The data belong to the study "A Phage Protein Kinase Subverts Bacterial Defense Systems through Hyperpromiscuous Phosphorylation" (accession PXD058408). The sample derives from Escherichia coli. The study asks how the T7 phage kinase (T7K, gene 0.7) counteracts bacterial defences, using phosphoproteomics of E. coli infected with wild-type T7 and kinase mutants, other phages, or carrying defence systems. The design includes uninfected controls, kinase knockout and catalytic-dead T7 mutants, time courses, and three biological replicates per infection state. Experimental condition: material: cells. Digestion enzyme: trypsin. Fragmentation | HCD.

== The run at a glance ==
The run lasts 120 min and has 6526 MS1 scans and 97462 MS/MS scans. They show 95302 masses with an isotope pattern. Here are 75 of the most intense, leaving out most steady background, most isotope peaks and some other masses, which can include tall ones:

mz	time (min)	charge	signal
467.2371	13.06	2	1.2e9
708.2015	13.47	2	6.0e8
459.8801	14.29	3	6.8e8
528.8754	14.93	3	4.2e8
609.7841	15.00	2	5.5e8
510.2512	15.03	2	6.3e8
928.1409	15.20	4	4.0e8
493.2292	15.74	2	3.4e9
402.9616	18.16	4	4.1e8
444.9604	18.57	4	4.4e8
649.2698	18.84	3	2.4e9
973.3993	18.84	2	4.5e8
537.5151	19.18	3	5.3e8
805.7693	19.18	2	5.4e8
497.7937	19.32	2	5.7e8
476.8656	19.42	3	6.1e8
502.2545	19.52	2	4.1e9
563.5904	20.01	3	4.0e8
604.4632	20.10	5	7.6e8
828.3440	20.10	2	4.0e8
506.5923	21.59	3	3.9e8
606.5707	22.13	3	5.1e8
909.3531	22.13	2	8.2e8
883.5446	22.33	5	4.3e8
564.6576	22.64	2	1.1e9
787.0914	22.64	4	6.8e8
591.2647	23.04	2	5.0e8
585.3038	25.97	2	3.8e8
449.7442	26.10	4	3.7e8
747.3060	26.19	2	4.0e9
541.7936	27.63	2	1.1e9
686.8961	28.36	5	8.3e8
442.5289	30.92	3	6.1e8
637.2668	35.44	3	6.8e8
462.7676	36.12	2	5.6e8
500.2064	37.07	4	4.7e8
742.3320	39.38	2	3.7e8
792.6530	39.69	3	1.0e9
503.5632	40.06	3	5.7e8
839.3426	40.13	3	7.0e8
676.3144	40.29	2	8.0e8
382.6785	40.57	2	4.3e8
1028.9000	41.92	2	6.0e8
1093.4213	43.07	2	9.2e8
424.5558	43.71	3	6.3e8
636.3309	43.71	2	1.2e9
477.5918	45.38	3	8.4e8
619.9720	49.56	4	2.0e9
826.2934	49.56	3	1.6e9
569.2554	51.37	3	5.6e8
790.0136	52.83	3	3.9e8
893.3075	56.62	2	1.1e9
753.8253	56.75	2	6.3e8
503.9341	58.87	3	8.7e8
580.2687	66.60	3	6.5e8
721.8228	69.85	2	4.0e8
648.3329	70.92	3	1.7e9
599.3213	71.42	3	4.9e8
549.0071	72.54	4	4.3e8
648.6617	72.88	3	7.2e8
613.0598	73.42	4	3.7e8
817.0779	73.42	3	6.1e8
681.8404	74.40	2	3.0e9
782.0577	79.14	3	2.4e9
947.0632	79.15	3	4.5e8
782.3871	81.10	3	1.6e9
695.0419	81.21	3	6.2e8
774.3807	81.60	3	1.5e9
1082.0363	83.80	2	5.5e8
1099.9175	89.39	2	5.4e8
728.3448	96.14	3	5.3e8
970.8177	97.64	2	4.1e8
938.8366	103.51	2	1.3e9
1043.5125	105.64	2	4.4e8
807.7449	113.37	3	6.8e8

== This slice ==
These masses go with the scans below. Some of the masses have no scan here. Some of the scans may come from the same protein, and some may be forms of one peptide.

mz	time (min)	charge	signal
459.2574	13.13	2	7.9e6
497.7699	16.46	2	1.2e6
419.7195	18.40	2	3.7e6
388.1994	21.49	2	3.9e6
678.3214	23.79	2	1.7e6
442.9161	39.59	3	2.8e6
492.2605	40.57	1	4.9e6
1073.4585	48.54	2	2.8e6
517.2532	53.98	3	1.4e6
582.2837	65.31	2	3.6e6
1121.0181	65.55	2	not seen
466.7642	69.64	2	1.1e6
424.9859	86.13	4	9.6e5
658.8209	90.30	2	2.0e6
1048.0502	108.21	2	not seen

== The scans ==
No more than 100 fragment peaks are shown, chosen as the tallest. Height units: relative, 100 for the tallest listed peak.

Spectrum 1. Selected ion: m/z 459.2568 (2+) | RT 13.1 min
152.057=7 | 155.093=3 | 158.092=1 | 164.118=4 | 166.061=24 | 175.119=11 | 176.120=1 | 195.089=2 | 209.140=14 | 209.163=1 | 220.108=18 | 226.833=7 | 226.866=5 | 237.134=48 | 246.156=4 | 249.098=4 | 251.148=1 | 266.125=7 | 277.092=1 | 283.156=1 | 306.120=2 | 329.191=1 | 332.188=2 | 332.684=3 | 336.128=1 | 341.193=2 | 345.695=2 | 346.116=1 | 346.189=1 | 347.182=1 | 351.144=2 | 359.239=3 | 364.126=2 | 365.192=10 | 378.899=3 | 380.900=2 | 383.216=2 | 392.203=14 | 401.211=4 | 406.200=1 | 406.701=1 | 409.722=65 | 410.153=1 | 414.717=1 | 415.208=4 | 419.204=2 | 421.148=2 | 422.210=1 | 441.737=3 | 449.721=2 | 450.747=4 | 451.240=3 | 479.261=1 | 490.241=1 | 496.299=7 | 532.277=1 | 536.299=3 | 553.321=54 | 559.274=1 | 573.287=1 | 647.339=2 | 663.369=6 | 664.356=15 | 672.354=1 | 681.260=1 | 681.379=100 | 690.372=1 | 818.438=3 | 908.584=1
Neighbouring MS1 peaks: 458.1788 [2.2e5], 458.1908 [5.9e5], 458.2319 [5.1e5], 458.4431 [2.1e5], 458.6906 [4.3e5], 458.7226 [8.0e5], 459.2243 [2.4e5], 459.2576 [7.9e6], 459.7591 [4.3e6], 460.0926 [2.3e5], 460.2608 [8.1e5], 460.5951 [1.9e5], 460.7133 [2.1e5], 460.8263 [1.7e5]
Peptide call: VHQGHLAR
How sure: firm, 99%
Matched peaks: y1+ 175.119; y2+ 246.156; y3+ 359.239; y4+ 496.299; y5+ 553.321; y6+ 681.379; y6++ 341.193; y7+ 818.438; y7++ 409.722; b2+ 237.134; b3+ 365.192; b4+ 422.210; b5+ 559.274; b6+ 672.354; y1-NH3+ 158.092; y5-NH3+ 536.299; y6-NH3+ 664.356; y7-NH3++ 401.211; b3-H2O+ 347.182; a2+ 209.140; precursor-NH3++ 450.747; int(GH) 195.089; int(HL) 251.148; int(HQ) 266.125; y1+ isotope 176.120

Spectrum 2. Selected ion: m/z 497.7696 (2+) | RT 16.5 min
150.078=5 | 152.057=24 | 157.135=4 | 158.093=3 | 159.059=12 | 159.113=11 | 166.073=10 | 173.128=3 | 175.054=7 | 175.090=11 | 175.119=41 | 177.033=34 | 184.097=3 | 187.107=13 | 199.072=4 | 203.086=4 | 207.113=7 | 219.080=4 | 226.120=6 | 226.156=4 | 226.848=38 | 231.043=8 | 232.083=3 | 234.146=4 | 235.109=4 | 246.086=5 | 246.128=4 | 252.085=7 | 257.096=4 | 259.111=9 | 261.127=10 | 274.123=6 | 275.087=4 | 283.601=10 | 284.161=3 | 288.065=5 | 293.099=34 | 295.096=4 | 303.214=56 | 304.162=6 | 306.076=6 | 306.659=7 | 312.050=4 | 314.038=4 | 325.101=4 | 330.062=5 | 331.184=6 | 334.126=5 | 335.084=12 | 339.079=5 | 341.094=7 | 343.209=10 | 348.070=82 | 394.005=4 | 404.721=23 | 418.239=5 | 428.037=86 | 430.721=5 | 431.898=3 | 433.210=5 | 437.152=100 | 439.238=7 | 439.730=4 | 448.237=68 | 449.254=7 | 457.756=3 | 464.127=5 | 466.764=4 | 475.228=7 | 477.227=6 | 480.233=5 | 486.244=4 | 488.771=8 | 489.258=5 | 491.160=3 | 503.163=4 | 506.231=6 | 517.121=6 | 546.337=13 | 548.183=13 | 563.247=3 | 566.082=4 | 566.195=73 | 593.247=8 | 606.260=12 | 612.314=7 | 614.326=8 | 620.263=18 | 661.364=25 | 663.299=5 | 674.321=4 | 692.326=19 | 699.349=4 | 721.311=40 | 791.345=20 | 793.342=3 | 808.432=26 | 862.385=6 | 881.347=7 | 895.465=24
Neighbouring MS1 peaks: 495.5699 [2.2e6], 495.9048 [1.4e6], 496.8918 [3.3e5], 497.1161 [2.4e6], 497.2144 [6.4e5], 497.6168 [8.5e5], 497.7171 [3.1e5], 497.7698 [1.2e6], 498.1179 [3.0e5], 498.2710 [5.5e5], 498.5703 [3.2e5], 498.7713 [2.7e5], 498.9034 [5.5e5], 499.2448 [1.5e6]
Peptide call: VSFDKDKR
How sure: firm, 99%
Matched peaks: y1+ 175.119; y2+ 303.214; y3+ 418.239; y4+ 546.337; y5+ 661.364; y5++ 331.184; y6+ 808.432; y6++ 404.721; y7+ 895.465; y7++ 448.237; b2+ 187.107; b6+ 692.326; y1-NH3+ 158.093; b6-H2O+ 674.321; a2+ 159.113; precursor-NH3++ 489.258

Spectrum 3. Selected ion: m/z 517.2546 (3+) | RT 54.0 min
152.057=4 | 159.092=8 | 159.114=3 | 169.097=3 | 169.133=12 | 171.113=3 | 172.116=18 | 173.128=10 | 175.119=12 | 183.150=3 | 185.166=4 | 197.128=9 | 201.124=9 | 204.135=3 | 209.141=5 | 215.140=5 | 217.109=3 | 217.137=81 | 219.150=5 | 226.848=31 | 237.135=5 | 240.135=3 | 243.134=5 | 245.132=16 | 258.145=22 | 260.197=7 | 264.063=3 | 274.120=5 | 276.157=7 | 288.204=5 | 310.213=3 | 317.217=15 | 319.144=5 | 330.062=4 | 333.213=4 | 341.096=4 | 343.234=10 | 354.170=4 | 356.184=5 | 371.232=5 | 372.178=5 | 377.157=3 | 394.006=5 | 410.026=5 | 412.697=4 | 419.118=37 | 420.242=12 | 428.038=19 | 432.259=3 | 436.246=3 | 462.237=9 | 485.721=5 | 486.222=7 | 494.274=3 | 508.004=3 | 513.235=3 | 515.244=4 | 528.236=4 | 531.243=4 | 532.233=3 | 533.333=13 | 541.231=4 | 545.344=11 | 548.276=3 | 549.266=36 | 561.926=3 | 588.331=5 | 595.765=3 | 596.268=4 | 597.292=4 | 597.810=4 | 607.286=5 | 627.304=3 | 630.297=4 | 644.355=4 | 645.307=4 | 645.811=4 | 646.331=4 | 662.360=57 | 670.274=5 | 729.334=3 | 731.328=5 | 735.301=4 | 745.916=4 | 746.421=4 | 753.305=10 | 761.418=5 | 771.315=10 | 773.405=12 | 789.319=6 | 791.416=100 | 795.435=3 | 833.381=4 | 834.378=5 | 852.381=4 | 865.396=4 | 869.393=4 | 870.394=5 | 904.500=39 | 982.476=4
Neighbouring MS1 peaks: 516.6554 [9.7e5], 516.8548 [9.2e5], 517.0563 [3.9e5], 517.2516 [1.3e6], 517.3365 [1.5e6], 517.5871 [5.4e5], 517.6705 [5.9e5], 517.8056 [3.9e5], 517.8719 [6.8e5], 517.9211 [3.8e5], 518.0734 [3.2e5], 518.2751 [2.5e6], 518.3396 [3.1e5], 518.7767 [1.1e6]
Peptide call: EEKDGETVISWEK
How sure: firm, 99%
Matched peaks: y2+ 276.157; y3+ 462.237; y4+ 549.266; y5+ 662.360; y6+ 761.418; y11++ 646.331; b7+ 789.319; y2-H2O+ 258.145; y4-NH3+ 532.233; b5-H2O+ 541.231; b6-H2O+ 670.274; b7-H2O+ 771.315; b8-H2O+ 870.394; W immonium 159.092

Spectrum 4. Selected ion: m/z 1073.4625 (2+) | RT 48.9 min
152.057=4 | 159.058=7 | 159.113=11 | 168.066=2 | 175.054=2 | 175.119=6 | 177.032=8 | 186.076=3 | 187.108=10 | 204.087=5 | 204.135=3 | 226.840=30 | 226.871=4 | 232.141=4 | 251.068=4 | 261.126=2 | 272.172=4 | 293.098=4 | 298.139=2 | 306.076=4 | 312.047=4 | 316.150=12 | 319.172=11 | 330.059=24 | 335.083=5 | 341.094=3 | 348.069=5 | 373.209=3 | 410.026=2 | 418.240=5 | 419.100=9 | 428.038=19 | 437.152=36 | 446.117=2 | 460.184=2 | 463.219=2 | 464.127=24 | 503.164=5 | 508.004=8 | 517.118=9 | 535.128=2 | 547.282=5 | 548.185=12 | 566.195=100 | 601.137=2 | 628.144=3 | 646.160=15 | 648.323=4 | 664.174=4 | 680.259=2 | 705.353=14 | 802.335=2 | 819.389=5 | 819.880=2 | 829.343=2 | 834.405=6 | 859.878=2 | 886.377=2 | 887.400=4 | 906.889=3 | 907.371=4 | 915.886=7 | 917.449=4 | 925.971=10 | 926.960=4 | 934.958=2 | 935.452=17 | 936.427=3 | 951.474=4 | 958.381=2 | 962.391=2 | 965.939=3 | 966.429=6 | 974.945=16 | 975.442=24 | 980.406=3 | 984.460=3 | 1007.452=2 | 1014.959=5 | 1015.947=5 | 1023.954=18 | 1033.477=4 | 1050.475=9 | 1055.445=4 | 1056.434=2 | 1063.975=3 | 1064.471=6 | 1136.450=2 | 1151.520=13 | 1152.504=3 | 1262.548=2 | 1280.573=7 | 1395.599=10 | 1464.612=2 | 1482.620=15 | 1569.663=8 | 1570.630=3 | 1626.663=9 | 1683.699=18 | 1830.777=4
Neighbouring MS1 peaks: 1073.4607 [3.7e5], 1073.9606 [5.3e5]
Peptide call: SVEFGGSSDETDTEGTEVSGR
How sure: firm, 99%
Matched peaks: y1+ 175.119; y2+ 232.141; y3+ 319.172; y4+ 418.240; y5+ 547.282; y6+ 648.323; y7+ 705.353; y8+ 834.405; y9+ 935.452; y10+ 1050.475; y11+ 1151.520; y12+ 1280.573; y13+ 1395.599; y14+ 1482.620; y15+ 1569.663; y16+ 1626.663; y17+ 1683.699; y18+ 1830.777; y18++ 915.886; y19++ 980.406; b2+ 187.108; b3+ 316.150; b4+ 463.219; y9-H2O+ 917.449; y12-H2O+ 1262.548; y14-H2O+ 1464.612; y18-H2O++ 906.889; y18-NH3++ 907.371; b3-H2O+ 298.139; a2+ 159.113; precursor-H2O++ 1064.471

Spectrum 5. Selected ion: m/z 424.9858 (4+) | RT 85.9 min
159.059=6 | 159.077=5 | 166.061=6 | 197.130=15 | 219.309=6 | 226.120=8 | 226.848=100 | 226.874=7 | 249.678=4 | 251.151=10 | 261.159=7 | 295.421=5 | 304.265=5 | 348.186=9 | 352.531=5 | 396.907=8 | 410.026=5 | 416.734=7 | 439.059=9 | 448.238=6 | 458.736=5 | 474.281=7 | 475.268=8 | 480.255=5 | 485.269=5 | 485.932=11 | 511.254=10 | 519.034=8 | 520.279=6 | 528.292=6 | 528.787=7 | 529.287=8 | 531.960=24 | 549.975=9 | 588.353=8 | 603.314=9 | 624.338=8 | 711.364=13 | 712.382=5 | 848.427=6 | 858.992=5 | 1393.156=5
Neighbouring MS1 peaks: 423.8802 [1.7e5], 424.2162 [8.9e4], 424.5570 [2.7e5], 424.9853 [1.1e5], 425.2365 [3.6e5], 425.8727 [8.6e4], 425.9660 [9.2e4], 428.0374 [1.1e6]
Peptide call: QLLHLMIHSLYSNK
How sure: firm, 99%
Matched peaks: y2+ 261.159; y3+ 348.186; y4+ 511.254; y5+ 624.338; y6+ 711.364; y7+ 848.427; y10++ 603.314; y11+++ 448.238; y12+++ 485.932; b4-H2O+ 474.281; b4-NH3+ 475.268; b5-NH3+ 588.353; b7-NH3++ 416.734; b8-NH3++ 485.269; b9-H2O++ 528.292; b9-NH3++ 528.787; b9-NH3++ isotope 529.287

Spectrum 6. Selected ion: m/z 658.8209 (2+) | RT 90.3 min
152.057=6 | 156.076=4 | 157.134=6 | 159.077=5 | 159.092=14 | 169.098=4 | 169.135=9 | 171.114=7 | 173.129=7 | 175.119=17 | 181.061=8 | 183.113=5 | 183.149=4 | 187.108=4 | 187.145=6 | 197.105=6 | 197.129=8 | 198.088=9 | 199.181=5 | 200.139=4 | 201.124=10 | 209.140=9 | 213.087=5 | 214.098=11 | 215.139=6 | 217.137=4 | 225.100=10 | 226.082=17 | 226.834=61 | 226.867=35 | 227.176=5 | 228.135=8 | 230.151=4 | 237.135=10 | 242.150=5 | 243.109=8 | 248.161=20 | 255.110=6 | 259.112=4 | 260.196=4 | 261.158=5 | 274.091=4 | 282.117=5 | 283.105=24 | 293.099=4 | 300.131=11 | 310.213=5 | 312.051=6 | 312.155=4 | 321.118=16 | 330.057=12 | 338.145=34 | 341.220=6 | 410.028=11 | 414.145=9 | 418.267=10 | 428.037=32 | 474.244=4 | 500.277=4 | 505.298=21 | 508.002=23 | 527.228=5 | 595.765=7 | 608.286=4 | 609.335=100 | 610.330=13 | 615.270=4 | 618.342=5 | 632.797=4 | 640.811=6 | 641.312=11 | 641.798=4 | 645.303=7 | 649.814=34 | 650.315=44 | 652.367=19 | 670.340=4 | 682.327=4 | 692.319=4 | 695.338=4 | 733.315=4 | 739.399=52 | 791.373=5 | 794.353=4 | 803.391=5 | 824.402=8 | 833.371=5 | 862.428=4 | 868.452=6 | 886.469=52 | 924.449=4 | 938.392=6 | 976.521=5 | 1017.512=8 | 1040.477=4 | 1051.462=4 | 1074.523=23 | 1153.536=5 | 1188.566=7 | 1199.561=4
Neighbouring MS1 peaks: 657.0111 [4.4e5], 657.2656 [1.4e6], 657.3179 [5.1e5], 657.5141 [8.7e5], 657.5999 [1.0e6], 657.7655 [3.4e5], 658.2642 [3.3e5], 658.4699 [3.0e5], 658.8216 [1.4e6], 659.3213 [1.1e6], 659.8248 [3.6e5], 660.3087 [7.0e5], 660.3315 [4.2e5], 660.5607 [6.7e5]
Peptide call: QNGMFSFSGLTK
How sure: firm, 99%
Matched peaks: y2+ 248.161; y4+ 418.267; y5+ 505.298; y6+ 652.367; y7+ 739.399; y8+ 886.469; y9+ 1017.512; y10+ 1074.523; y11+ 1188.566; b2+ 243.109; b3+ 300.131; y2-H2O+ 230.151; y8-H2O+ 868.452; b2-H2O+ 225.100; b2-NH3+ 226.082; b3-H2O+ 282.117; b3-NH3+ 283.105; b4-NH3+ 414.145; b9-H2O+ 938.392; b10-H2O+ 1051.462; precursor-H2O++ 649.814; precursor-H2O++ isotope 650.315

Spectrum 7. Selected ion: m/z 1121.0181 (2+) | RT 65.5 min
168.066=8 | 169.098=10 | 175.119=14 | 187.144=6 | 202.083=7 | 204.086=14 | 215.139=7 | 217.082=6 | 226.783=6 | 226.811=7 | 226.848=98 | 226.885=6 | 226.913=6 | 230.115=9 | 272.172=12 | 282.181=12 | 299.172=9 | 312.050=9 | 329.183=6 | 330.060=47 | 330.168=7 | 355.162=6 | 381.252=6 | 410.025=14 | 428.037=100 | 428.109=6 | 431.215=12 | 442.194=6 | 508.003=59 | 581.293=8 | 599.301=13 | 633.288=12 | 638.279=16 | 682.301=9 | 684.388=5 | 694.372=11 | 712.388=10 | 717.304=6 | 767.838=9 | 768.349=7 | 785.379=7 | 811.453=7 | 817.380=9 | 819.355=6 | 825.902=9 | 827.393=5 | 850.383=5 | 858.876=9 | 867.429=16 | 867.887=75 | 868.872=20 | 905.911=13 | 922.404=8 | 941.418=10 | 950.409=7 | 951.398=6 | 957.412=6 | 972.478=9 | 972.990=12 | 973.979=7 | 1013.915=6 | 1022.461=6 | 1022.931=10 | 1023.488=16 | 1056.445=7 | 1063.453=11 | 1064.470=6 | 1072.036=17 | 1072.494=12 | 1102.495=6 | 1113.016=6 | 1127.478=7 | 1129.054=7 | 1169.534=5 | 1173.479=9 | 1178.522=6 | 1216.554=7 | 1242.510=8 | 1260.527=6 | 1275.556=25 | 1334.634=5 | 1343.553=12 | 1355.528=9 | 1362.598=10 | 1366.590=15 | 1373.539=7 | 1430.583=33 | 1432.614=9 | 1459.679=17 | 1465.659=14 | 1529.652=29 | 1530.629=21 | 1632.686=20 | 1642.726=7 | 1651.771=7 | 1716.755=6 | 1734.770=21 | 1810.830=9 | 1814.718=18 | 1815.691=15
Peptide call: LTDTPAIVSTDADEMSTQM(+15.99)AK
How sure: tentative, 55%
Alternatives: LTDTPAIVSTDADEM(+15.99)STQMAK - tentative, 45%
Matched peaks for the first candidate: y8+ 941.418; y9+ 1056.445; y10+ 1127.478; y11+ 1242.510; y12+ 1343.553; y13+ 1430.583; y14+ 1529.652; y15+ 1642.726; y17+ 1810.830; y17++ 905.911; y20++ 1064.470; b2+ 215.139; b3+ 330.168; b4+ 431.215; b6+ 599.301; b7+ 712.388; b8+ 811.453; y13-CH4SO+ 1366.590; y14-CH4SO+ 1465.659; b6-H2O+ 581.293; b7-H2O+ 694.372; a2+ 187.144

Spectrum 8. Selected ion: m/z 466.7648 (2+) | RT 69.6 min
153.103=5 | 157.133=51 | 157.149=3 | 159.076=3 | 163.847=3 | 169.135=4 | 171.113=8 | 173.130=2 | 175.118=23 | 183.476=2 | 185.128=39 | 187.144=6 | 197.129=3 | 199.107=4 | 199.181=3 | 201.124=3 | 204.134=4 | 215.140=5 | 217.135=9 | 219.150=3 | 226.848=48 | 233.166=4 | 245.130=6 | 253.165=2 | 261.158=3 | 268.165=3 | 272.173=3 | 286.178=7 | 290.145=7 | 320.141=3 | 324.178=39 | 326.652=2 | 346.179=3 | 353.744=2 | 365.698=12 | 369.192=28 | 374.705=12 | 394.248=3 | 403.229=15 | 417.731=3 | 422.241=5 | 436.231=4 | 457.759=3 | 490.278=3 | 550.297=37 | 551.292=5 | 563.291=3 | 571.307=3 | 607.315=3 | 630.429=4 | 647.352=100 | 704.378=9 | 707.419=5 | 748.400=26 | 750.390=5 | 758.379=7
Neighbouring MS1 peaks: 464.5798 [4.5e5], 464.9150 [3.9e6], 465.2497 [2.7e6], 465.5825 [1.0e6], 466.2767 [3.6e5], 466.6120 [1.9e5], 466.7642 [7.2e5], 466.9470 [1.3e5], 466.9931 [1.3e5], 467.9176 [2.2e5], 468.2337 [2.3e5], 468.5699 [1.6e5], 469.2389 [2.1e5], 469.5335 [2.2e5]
Peptide call: ALTPFIDR
How sure: firm, 99%
Matched peaks: y1+ 175.118; y2+ 290.145; y3+ 403.229; y4+ 550.297; y5+ 647.352; y5++ 324.178; y6+ 748.400; y6++ 374.705; b2+ 185.128; b3+ 286.178; y6-H2O++ 365.698; y7-H2O++ 422.241; b3-H2O+ 268.165; a2+ 157.133; precursor-H2O++ 457.759; int(TP-CO) 171.113; int(LT-CO) 187.144; int(LT-H2O) 197.129; int(TP) 199.107; int(LT) 215.140; int(PF-CO) 217.135; int(FI-CO) 233.166; int(PF) 245.130; int(FI) 261.158; int(TPF) 346.179

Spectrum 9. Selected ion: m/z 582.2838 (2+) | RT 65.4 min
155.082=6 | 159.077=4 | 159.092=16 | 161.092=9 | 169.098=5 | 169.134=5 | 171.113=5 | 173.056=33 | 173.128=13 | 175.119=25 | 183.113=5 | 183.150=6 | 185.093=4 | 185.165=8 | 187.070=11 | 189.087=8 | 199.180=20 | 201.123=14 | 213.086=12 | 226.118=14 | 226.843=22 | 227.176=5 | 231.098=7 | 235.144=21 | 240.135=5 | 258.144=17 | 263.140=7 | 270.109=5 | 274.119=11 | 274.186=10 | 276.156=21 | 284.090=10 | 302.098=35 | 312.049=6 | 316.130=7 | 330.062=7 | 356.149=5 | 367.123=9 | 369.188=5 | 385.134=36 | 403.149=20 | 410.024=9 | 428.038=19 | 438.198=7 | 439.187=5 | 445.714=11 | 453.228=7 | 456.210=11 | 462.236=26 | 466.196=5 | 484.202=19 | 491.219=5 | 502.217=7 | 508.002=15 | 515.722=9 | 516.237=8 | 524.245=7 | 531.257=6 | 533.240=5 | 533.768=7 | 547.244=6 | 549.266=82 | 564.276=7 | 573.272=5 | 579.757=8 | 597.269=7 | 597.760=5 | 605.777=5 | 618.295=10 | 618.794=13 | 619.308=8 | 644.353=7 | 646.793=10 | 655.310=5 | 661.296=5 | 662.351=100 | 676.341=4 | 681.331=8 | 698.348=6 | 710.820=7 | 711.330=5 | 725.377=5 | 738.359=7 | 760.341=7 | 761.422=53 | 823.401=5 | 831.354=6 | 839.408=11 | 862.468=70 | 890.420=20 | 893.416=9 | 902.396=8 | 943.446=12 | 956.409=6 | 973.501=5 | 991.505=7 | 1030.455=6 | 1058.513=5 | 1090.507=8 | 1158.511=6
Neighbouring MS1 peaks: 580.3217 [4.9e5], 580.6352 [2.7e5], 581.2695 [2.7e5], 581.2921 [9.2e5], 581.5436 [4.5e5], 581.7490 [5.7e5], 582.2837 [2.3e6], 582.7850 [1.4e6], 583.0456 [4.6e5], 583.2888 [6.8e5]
Compared with scan 3, the neutral mass is about 386.19 Da lighter. Recurring here: that scan's y2+, y3+, y4+, y5+ and y6+.
Peptide call: DGETVISWEK
How sure: firm, 99%
Matched peaks: y2+ 276.156; y3+ 462.236; y4+ 549.266; y5+ 662.351; y6+ 761.422; y7+ 862.468; y8+ 991.505; b2+ 173.056; b3+ 302.098; b4+ 403.149; b5+ 502.217; y2-H2O+ 258.144; y4-H2O+ 531.257; y8-H2O+ 973.501; b3-H2O+ 284.090; b4-H2O+ 385.134; b5-H2O+ 484.202; precursor-H2O++ 573.272; int(GE-CO) 159.077; int(TV-CO) 173.128; int(TV-H2O) 183.113; int(GE) 187.070; int(TV) 201.123; int(ET-H2O) 213.086; int(ET) 231.098; int(SW) 274.119; int(WE) 316.130; W immonium 159.092

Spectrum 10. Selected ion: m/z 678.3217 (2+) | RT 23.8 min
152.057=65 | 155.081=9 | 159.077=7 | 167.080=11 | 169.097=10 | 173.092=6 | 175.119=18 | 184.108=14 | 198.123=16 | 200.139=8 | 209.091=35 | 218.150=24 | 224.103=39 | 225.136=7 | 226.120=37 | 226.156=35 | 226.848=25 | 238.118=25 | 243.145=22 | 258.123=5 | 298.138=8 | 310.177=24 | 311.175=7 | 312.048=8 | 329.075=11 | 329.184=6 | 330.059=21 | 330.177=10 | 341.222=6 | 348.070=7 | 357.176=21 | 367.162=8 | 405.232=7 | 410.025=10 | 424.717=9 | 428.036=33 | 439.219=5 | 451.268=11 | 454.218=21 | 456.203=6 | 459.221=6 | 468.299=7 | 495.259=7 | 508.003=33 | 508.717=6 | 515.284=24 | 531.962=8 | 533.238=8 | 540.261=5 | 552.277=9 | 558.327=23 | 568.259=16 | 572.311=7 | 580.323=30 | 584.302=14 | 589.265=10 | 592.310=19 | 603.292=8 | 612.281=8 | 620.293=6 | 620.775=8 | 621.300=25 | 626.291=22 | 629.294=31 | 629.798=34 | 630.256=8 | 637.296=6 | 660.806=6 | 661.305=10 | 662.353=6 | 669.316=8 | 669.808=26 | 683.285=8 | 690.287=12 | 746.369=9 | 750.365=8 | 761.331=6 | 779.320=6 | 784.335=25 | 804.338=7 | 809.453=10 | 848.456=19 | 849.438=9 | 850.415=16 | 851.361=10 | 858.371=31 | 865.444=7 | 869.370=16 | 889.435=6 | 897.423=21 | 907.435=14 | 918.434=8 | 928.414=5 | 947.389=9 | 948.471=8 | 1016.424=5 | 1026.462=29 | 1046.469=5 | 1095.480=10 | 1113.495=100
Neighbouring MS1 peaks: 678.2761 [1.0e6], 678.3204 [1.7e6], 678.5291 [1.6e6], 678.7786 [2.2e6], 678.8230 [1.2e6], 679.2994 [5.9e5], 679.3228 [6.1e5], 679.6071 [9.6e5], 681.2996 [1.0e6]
Peptide call: NKSEITDEEYK
How sure: firm, 99%
Matched peaks: y2+ 310.177; y3+ 439.219; y4+ 568.259; y5+ 683.285; y6+ 784.335; y7+ 897.423; y8+ 1026.462; y9+ 1113.495; y10++ 621.300; b2+ 243.145; b3+ 330.177; b4+ 459.221; b5+ 572.311; b9+ 1046.469; y9-H2O+ 1095.480; b2-H2O+ 225.136; b2-NH3+ 226.120; precursor-H2O++ 669.316; precursor-NH3++ 669.808

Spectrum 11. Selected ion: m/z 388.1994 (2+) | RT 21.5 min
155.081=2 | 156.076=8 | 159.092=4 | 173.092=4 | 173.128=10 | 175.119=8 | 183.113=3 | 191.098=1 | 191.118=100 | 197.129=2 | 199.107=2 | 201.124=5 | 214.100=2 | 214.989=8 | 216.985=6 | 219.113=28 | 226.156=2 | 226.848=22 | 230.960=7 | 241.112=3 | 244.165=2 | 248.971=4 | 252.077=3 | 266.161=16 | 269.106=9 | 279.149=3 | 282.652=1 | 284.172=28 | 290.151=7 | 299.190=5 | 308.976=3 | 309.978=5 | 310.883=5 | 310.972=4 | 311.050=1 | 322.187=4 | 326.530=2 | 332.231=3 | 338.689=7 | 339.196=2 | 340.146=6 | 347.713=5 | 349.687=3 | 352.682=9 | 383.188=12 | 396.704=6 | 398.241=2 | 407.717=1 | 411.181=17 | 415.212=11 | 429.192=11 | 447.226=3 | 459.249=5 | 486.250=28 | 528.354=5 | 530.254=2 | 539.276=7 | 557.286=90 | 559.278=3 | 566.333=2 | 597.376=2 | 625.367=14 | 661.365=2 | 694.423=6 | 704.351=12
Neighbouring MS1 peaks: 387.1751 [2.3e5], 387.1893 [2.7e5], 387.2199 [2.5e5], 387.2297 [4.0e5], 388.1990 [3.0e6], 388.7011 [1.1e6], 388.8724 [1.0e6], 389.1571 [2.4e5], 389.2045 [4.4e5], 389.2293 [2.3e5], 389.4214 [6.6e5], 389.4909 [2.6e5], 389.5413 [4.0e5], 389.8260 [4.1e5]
Peptide call: AFAAMHK
How sure: firm, 99%
Matched peaks: y2+ 284.172; y3+ 415.212; y4+ 486.250; y5+ 557.286; y5++ 279.149; y6+ 704.351; y6++ 352.682; b2+ 219.113; b3+ 290.151; y2-H2O+ 266.161; a2+ 191.118; int(MH-CO) 241.112; int(MH) 269.106; int(AMH) 340.146; int(AAMH) 411.181

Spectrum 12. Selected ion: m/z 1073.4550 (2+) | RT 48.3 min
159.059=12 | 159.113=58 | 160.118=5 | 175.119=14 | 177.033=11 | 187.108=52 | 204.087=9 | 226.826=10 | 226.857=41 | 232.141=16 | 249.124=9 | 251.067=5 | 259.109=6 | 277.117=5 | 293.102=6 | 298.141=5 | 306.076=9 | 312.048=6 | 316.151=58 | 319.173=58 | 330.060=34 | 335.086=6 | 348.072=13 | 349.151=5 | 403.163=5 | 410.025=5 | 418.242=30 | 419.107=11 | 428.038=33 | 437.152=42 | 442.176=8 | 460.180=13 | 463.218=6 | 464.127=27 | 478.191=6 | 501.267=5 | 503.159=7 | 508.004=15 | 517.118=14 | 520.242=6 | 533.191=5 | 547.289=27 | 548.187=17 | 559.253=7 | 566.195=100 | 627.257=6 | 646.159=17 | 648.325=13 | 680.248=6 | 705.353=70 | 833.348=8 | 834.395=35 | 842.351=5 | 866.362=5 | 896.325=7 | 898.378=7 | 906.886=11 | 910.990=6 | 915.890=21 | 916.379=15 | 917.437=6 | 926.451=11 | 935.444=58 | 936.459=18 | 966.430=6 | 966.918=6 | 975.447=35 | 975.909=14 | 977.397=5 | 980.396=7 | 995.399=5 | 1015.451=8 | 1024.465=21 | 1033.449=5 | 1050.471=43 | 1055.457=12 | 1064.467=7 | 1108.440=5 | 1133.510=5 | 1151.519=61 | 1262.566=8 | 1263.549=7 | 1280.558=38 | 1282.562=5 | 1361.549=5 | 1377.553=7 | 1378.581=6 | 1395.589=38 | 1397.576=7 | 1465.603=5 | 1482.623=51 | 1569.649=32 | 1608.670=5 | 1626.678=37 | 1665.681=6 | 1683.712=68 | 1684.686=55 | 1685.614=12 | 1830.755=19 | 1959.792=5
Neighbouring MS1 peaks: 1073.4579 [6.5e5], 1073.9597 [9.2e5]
Same precursor as scan 4. The peaks in common include scan 4's y13+, y14+, y15+, y16+, y17+, y18+, y18++ and y19++.
Peptide call: SVEFGGSSDETDTEGTEVSGR
How sure: firm, 99%
Matched peaks: y1+ 175.119; y2+ 232.141; y3+ 319.173; y4+ 418.242; y5+ 547.289; y6+ 648.325; y7+ 705.353; y8+ 834.395; y9+ 935.444; y10+ 1050.471; y11+ 1151.519; y12+ 1280.558; y13+ 1395.589; y14+ 1482.623; y15+ 1569.649; y16+ 1626.678; y17+ 1683.712; y17++ 842.351; y18+ 1830.755; y18++ 915.890; y19+ 1959.792; y19++ 980.396; b2+ 187.108; b3+ 316.151; b4+ 463.218; b5+ 520.242; b9+ 866.362; b10+ 995.399; y9-H2O+ 917.437; y10-NH3+ 1033.449; y11-H2O+ 1133.510; y12-H2O+ 1262.566; y12-NH3+ 1263.549; y14-NH3+ 1465.603; y16-H2O+ 1608.670; y17-H2O+ 1665.681; y17-H2O++ 833.348; y18-H2O++ 906.886; b3-H2O+ 298.141; b6-H2O+ 559.253; b10-H2O+ 977.397; a2+ 159.113; int(EF-CO) 249.124; int(EF-H2O) 259.109; int(EF) 277.117; int(FGGS) 349.151; a2+ isotope 160.118

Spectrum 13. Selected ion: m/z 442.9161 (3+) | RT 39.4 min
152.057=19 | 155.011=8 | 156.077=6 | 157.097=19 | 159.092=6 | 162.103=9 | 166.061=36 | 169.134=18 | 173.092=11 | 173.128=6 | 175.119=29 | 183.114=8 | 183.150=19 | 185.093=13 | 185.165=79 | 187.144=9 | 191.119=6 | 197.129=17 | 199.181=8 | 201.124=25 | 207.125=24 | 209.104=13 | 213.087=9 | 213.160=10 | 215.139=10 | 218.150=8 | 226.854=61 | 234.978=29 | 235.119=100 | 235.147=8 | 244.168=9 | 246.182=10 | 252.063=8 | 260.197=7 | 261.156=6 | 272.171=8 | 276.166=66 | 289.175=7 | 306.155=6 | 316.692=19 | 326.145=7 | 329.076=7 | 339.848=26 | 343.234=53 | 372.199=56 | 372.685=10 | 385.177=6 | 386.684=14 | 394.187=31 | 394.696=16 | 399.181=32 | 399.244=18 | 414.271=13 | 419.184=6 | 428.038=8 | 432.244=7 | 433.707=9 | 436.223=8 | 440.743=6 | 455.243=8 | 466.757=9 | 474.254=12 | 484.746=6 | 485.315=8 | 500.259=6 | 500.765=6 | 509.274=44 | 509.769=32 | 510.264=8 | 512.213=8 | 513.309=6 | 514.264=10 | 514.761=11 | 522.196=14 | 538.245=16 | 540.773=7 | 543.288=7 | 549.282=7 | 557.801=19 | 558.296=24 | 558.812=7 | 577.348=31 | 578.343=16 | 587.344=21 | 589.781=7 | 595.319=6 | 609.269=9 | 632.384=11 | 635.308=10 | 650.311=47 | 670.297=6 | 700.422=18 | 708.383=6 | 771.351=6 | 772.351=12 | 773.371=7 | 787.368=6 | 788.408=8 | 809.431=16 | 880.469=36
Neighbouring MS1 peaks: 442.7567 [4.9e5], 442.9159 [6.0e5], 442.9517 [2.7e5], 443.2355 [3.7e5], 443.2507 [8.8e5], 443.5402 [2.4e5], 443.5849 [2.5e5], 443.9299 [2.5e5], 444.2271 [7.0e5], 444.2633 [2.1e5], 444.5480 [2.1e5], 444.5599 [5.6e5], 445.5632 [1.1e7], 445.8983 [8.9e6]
Peptide call: LVPHATMPHPVK
How sure: firm, 99%
Matched peaks: y2+ 246.182; y3+ 343.234; y5+ 577.348; y5++ 289.175; y6+ 708.383; y7+ 809.431; y8+ 880.469; y8++ 440.743; y9++ 509.274; y9+++ 339.848; y10++ 557.801; y10+++ 372.199; b2+ 213.160; y9-H2O++ 500.259; y9-NH3++ 500.765; y10-NH3++ 549.282; a2+ 185.165; int(PHA) 306.155; int(PHATM) 538.245

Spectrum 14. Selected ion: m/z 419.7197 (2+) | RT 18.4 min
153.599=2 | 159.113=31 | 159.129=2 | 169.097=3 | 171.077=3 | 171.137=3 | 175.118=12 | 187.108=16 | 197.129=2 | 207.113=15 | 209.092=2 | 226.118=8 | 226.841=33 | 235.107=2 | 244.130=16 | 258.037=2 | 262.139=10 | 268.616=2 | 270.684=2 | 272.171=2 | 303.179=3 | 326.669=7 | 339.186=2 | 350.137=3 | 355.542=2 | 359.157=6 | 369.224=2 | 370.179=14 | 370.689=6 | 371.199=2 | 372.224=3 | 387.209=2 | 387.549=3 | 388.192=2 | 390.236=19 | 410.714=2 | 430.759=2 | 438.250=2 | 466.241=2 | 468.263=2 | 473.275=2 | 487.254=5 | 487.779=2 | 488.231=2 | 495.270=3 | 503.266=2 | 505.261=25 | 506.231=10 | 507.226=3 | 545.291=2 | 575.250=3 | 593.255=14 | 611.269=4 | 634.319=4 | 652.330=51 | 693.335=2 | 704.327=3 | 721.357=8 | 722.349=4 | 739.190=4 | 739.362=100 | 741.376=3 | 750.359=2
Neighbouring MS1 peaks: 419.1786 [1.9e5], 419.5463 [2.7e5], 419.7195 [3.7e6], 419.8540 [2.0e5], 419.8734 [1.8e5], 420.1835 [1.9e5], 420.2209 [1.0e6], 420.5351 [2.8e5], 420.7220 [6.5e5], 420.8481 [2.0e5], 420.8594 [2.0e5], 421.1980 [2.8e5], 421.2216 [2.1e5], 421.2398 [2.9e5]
Relative to scan 2, the neutral mass is about 156.10 Da lighter. Shared peaks include that scan's b2+. Moved by the same mass, divided by the ion's charge: scan 2's y3+ to 262.139 (y2+ here), y4+ to 390.236 (y3+ here), y5+ to 505.261 (y4+ here), y6+ to 652.330 (y5+ here), y6++ to 326.669 (y5++ here).
Peptide call: VSFDKDK
How sure: firm, 98%
Matched peaks: y2+ 262.139; y3+ 390.236; y4+ 505.261; y5+ 652.330; y5++ 326.669; y6+ 739.362; b2+ 187.108; y2-H2O+ 244.130; y3-H2O+ 372.224; y4-H2O+ 487.254; y4-NH3+ 488.231; y5-H2O+ 634.319; y6-H2O+ 721.357; b2-H2O+ 169.097; a2+ 159.113; precursor-H2O++ 410.714; int(SF-CO) 207.113; int(SF) 235.107; int(SFD) 350.137; int(DKD) 359.157

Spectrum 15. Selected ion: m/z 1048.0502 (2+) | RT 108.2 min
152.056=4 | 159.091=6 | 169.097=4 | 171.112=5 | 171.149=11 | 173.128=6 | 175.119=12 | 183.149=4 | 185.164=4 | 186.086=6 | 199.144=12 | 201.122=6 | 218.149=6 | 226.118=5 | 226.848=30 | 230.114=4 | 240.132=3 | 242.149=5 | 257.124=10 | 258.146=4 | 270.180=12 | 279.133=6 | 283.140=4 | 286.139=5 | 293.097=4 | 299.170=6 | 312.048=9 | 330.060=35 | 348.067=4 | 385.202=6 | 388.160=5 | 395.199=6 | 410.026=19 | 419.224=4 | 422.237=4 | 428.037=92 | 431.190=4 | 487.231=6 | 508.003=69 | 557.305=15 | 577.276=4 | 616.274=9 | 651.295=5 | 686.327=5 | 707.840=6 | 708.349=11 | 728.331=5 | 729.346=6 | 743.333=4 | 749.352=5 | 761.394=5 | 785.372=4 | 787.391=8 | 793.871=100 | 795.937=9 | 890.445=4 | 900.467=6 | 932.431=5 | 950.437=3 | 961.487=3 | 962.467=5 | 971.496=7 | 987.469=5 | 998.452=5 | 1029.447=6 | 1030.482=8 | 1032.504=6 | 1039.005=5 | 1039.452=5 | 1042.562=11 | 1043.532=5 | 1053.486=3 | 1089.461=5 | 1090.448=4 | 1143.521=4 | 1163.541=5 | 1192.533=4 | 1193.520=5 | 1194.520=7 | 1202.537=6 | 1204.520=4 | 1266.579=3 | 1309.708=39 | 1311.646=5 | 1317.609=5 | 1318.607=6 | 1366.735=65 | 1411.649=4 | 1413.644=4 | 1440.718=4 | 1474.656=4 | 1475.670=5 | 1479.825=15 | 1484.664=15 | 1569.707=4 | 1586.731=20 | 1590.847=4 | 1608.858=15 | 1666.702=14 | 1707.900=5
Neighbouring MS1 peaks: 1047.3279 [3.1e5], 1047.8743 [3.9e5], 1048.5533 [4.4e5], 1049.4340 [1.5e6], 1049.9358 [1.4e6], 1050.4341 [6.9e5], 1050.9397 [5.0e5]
Peptide call: GQAMVEIGPGLAALTEPVGER
How sure: firm, 99%
Matched peaks: y1+ 175.119; y5+ 557.305; y7+ 787.391; y8+ 900.467; y10+ 1042.562; y13+ 1309.708; y14+ 1366.735; y15+ 1479.825; y16+ 1608.858; y17+ 1707.900; b2+ 186.086; b3+ 257.124; b4+ 388.160; b5+ 487.231; b6+ 616.274; b7+ 729.346; y16-H2O+ 1590.847; y16-H2O++ 795.937; int(GLA) 242.149; int(VGE) 286.139

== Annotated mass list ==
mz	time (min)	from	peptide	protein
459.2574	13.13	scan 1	VHQGHLAR	rsmA
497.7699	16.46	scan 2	VSFDKDKR	htpG
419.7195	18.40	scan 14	VSFDKDK	htpG
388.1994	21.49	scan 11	AFAAMHK	aspC
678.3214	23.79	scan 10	NKSEITDEEYK	htpG
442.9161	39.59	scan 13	LVPHATMPHPVK	rsmA
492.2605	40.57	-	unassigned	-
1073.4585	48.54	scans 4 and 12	SVEFGGSSDETDTEGTEVSGR	-
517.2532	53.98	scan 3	EEKDGETVISWEK	htpG
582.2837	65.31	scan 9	DGETVISWEK	htpG
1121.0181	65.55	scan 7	LTDTPAIVSTDADEMSTQM(+15.99)AK (site uncertain)	htpG
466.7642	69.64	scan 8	ALTPFIDR	htpG
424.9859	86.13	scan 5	QLLHLMIHSLYSNK	htpG
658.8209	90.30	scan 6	QNGMFSFSGLTK	aspC
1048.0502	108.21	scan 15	GQAMVEIGPGLAALTEPVGER	rsmA

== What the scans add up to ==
- Scans 1, 13 and 15: 3 peptides of Ribosomal RNA small subunit methyltransferase A (rsmA, Q8XA14). These scans cover residues 5-12, 38-58 and 194-205 of its 273 residues.
- Scans 2, 3, 5, 7, 8, 9, 10 and 14: 8 peptides of Chaperone protein HtpG (htpG, P0A6Z5). These scans cover residues 15-28, 67-74, 214-226, 237-247, 507-514 and 532-552 of its 624 residues.
- Scans 6 and 11: 2 peptides of Aspartate aminotransferase (aspC, P00509). These scans cover residues 230-236 and 344-355 of its 396 residues.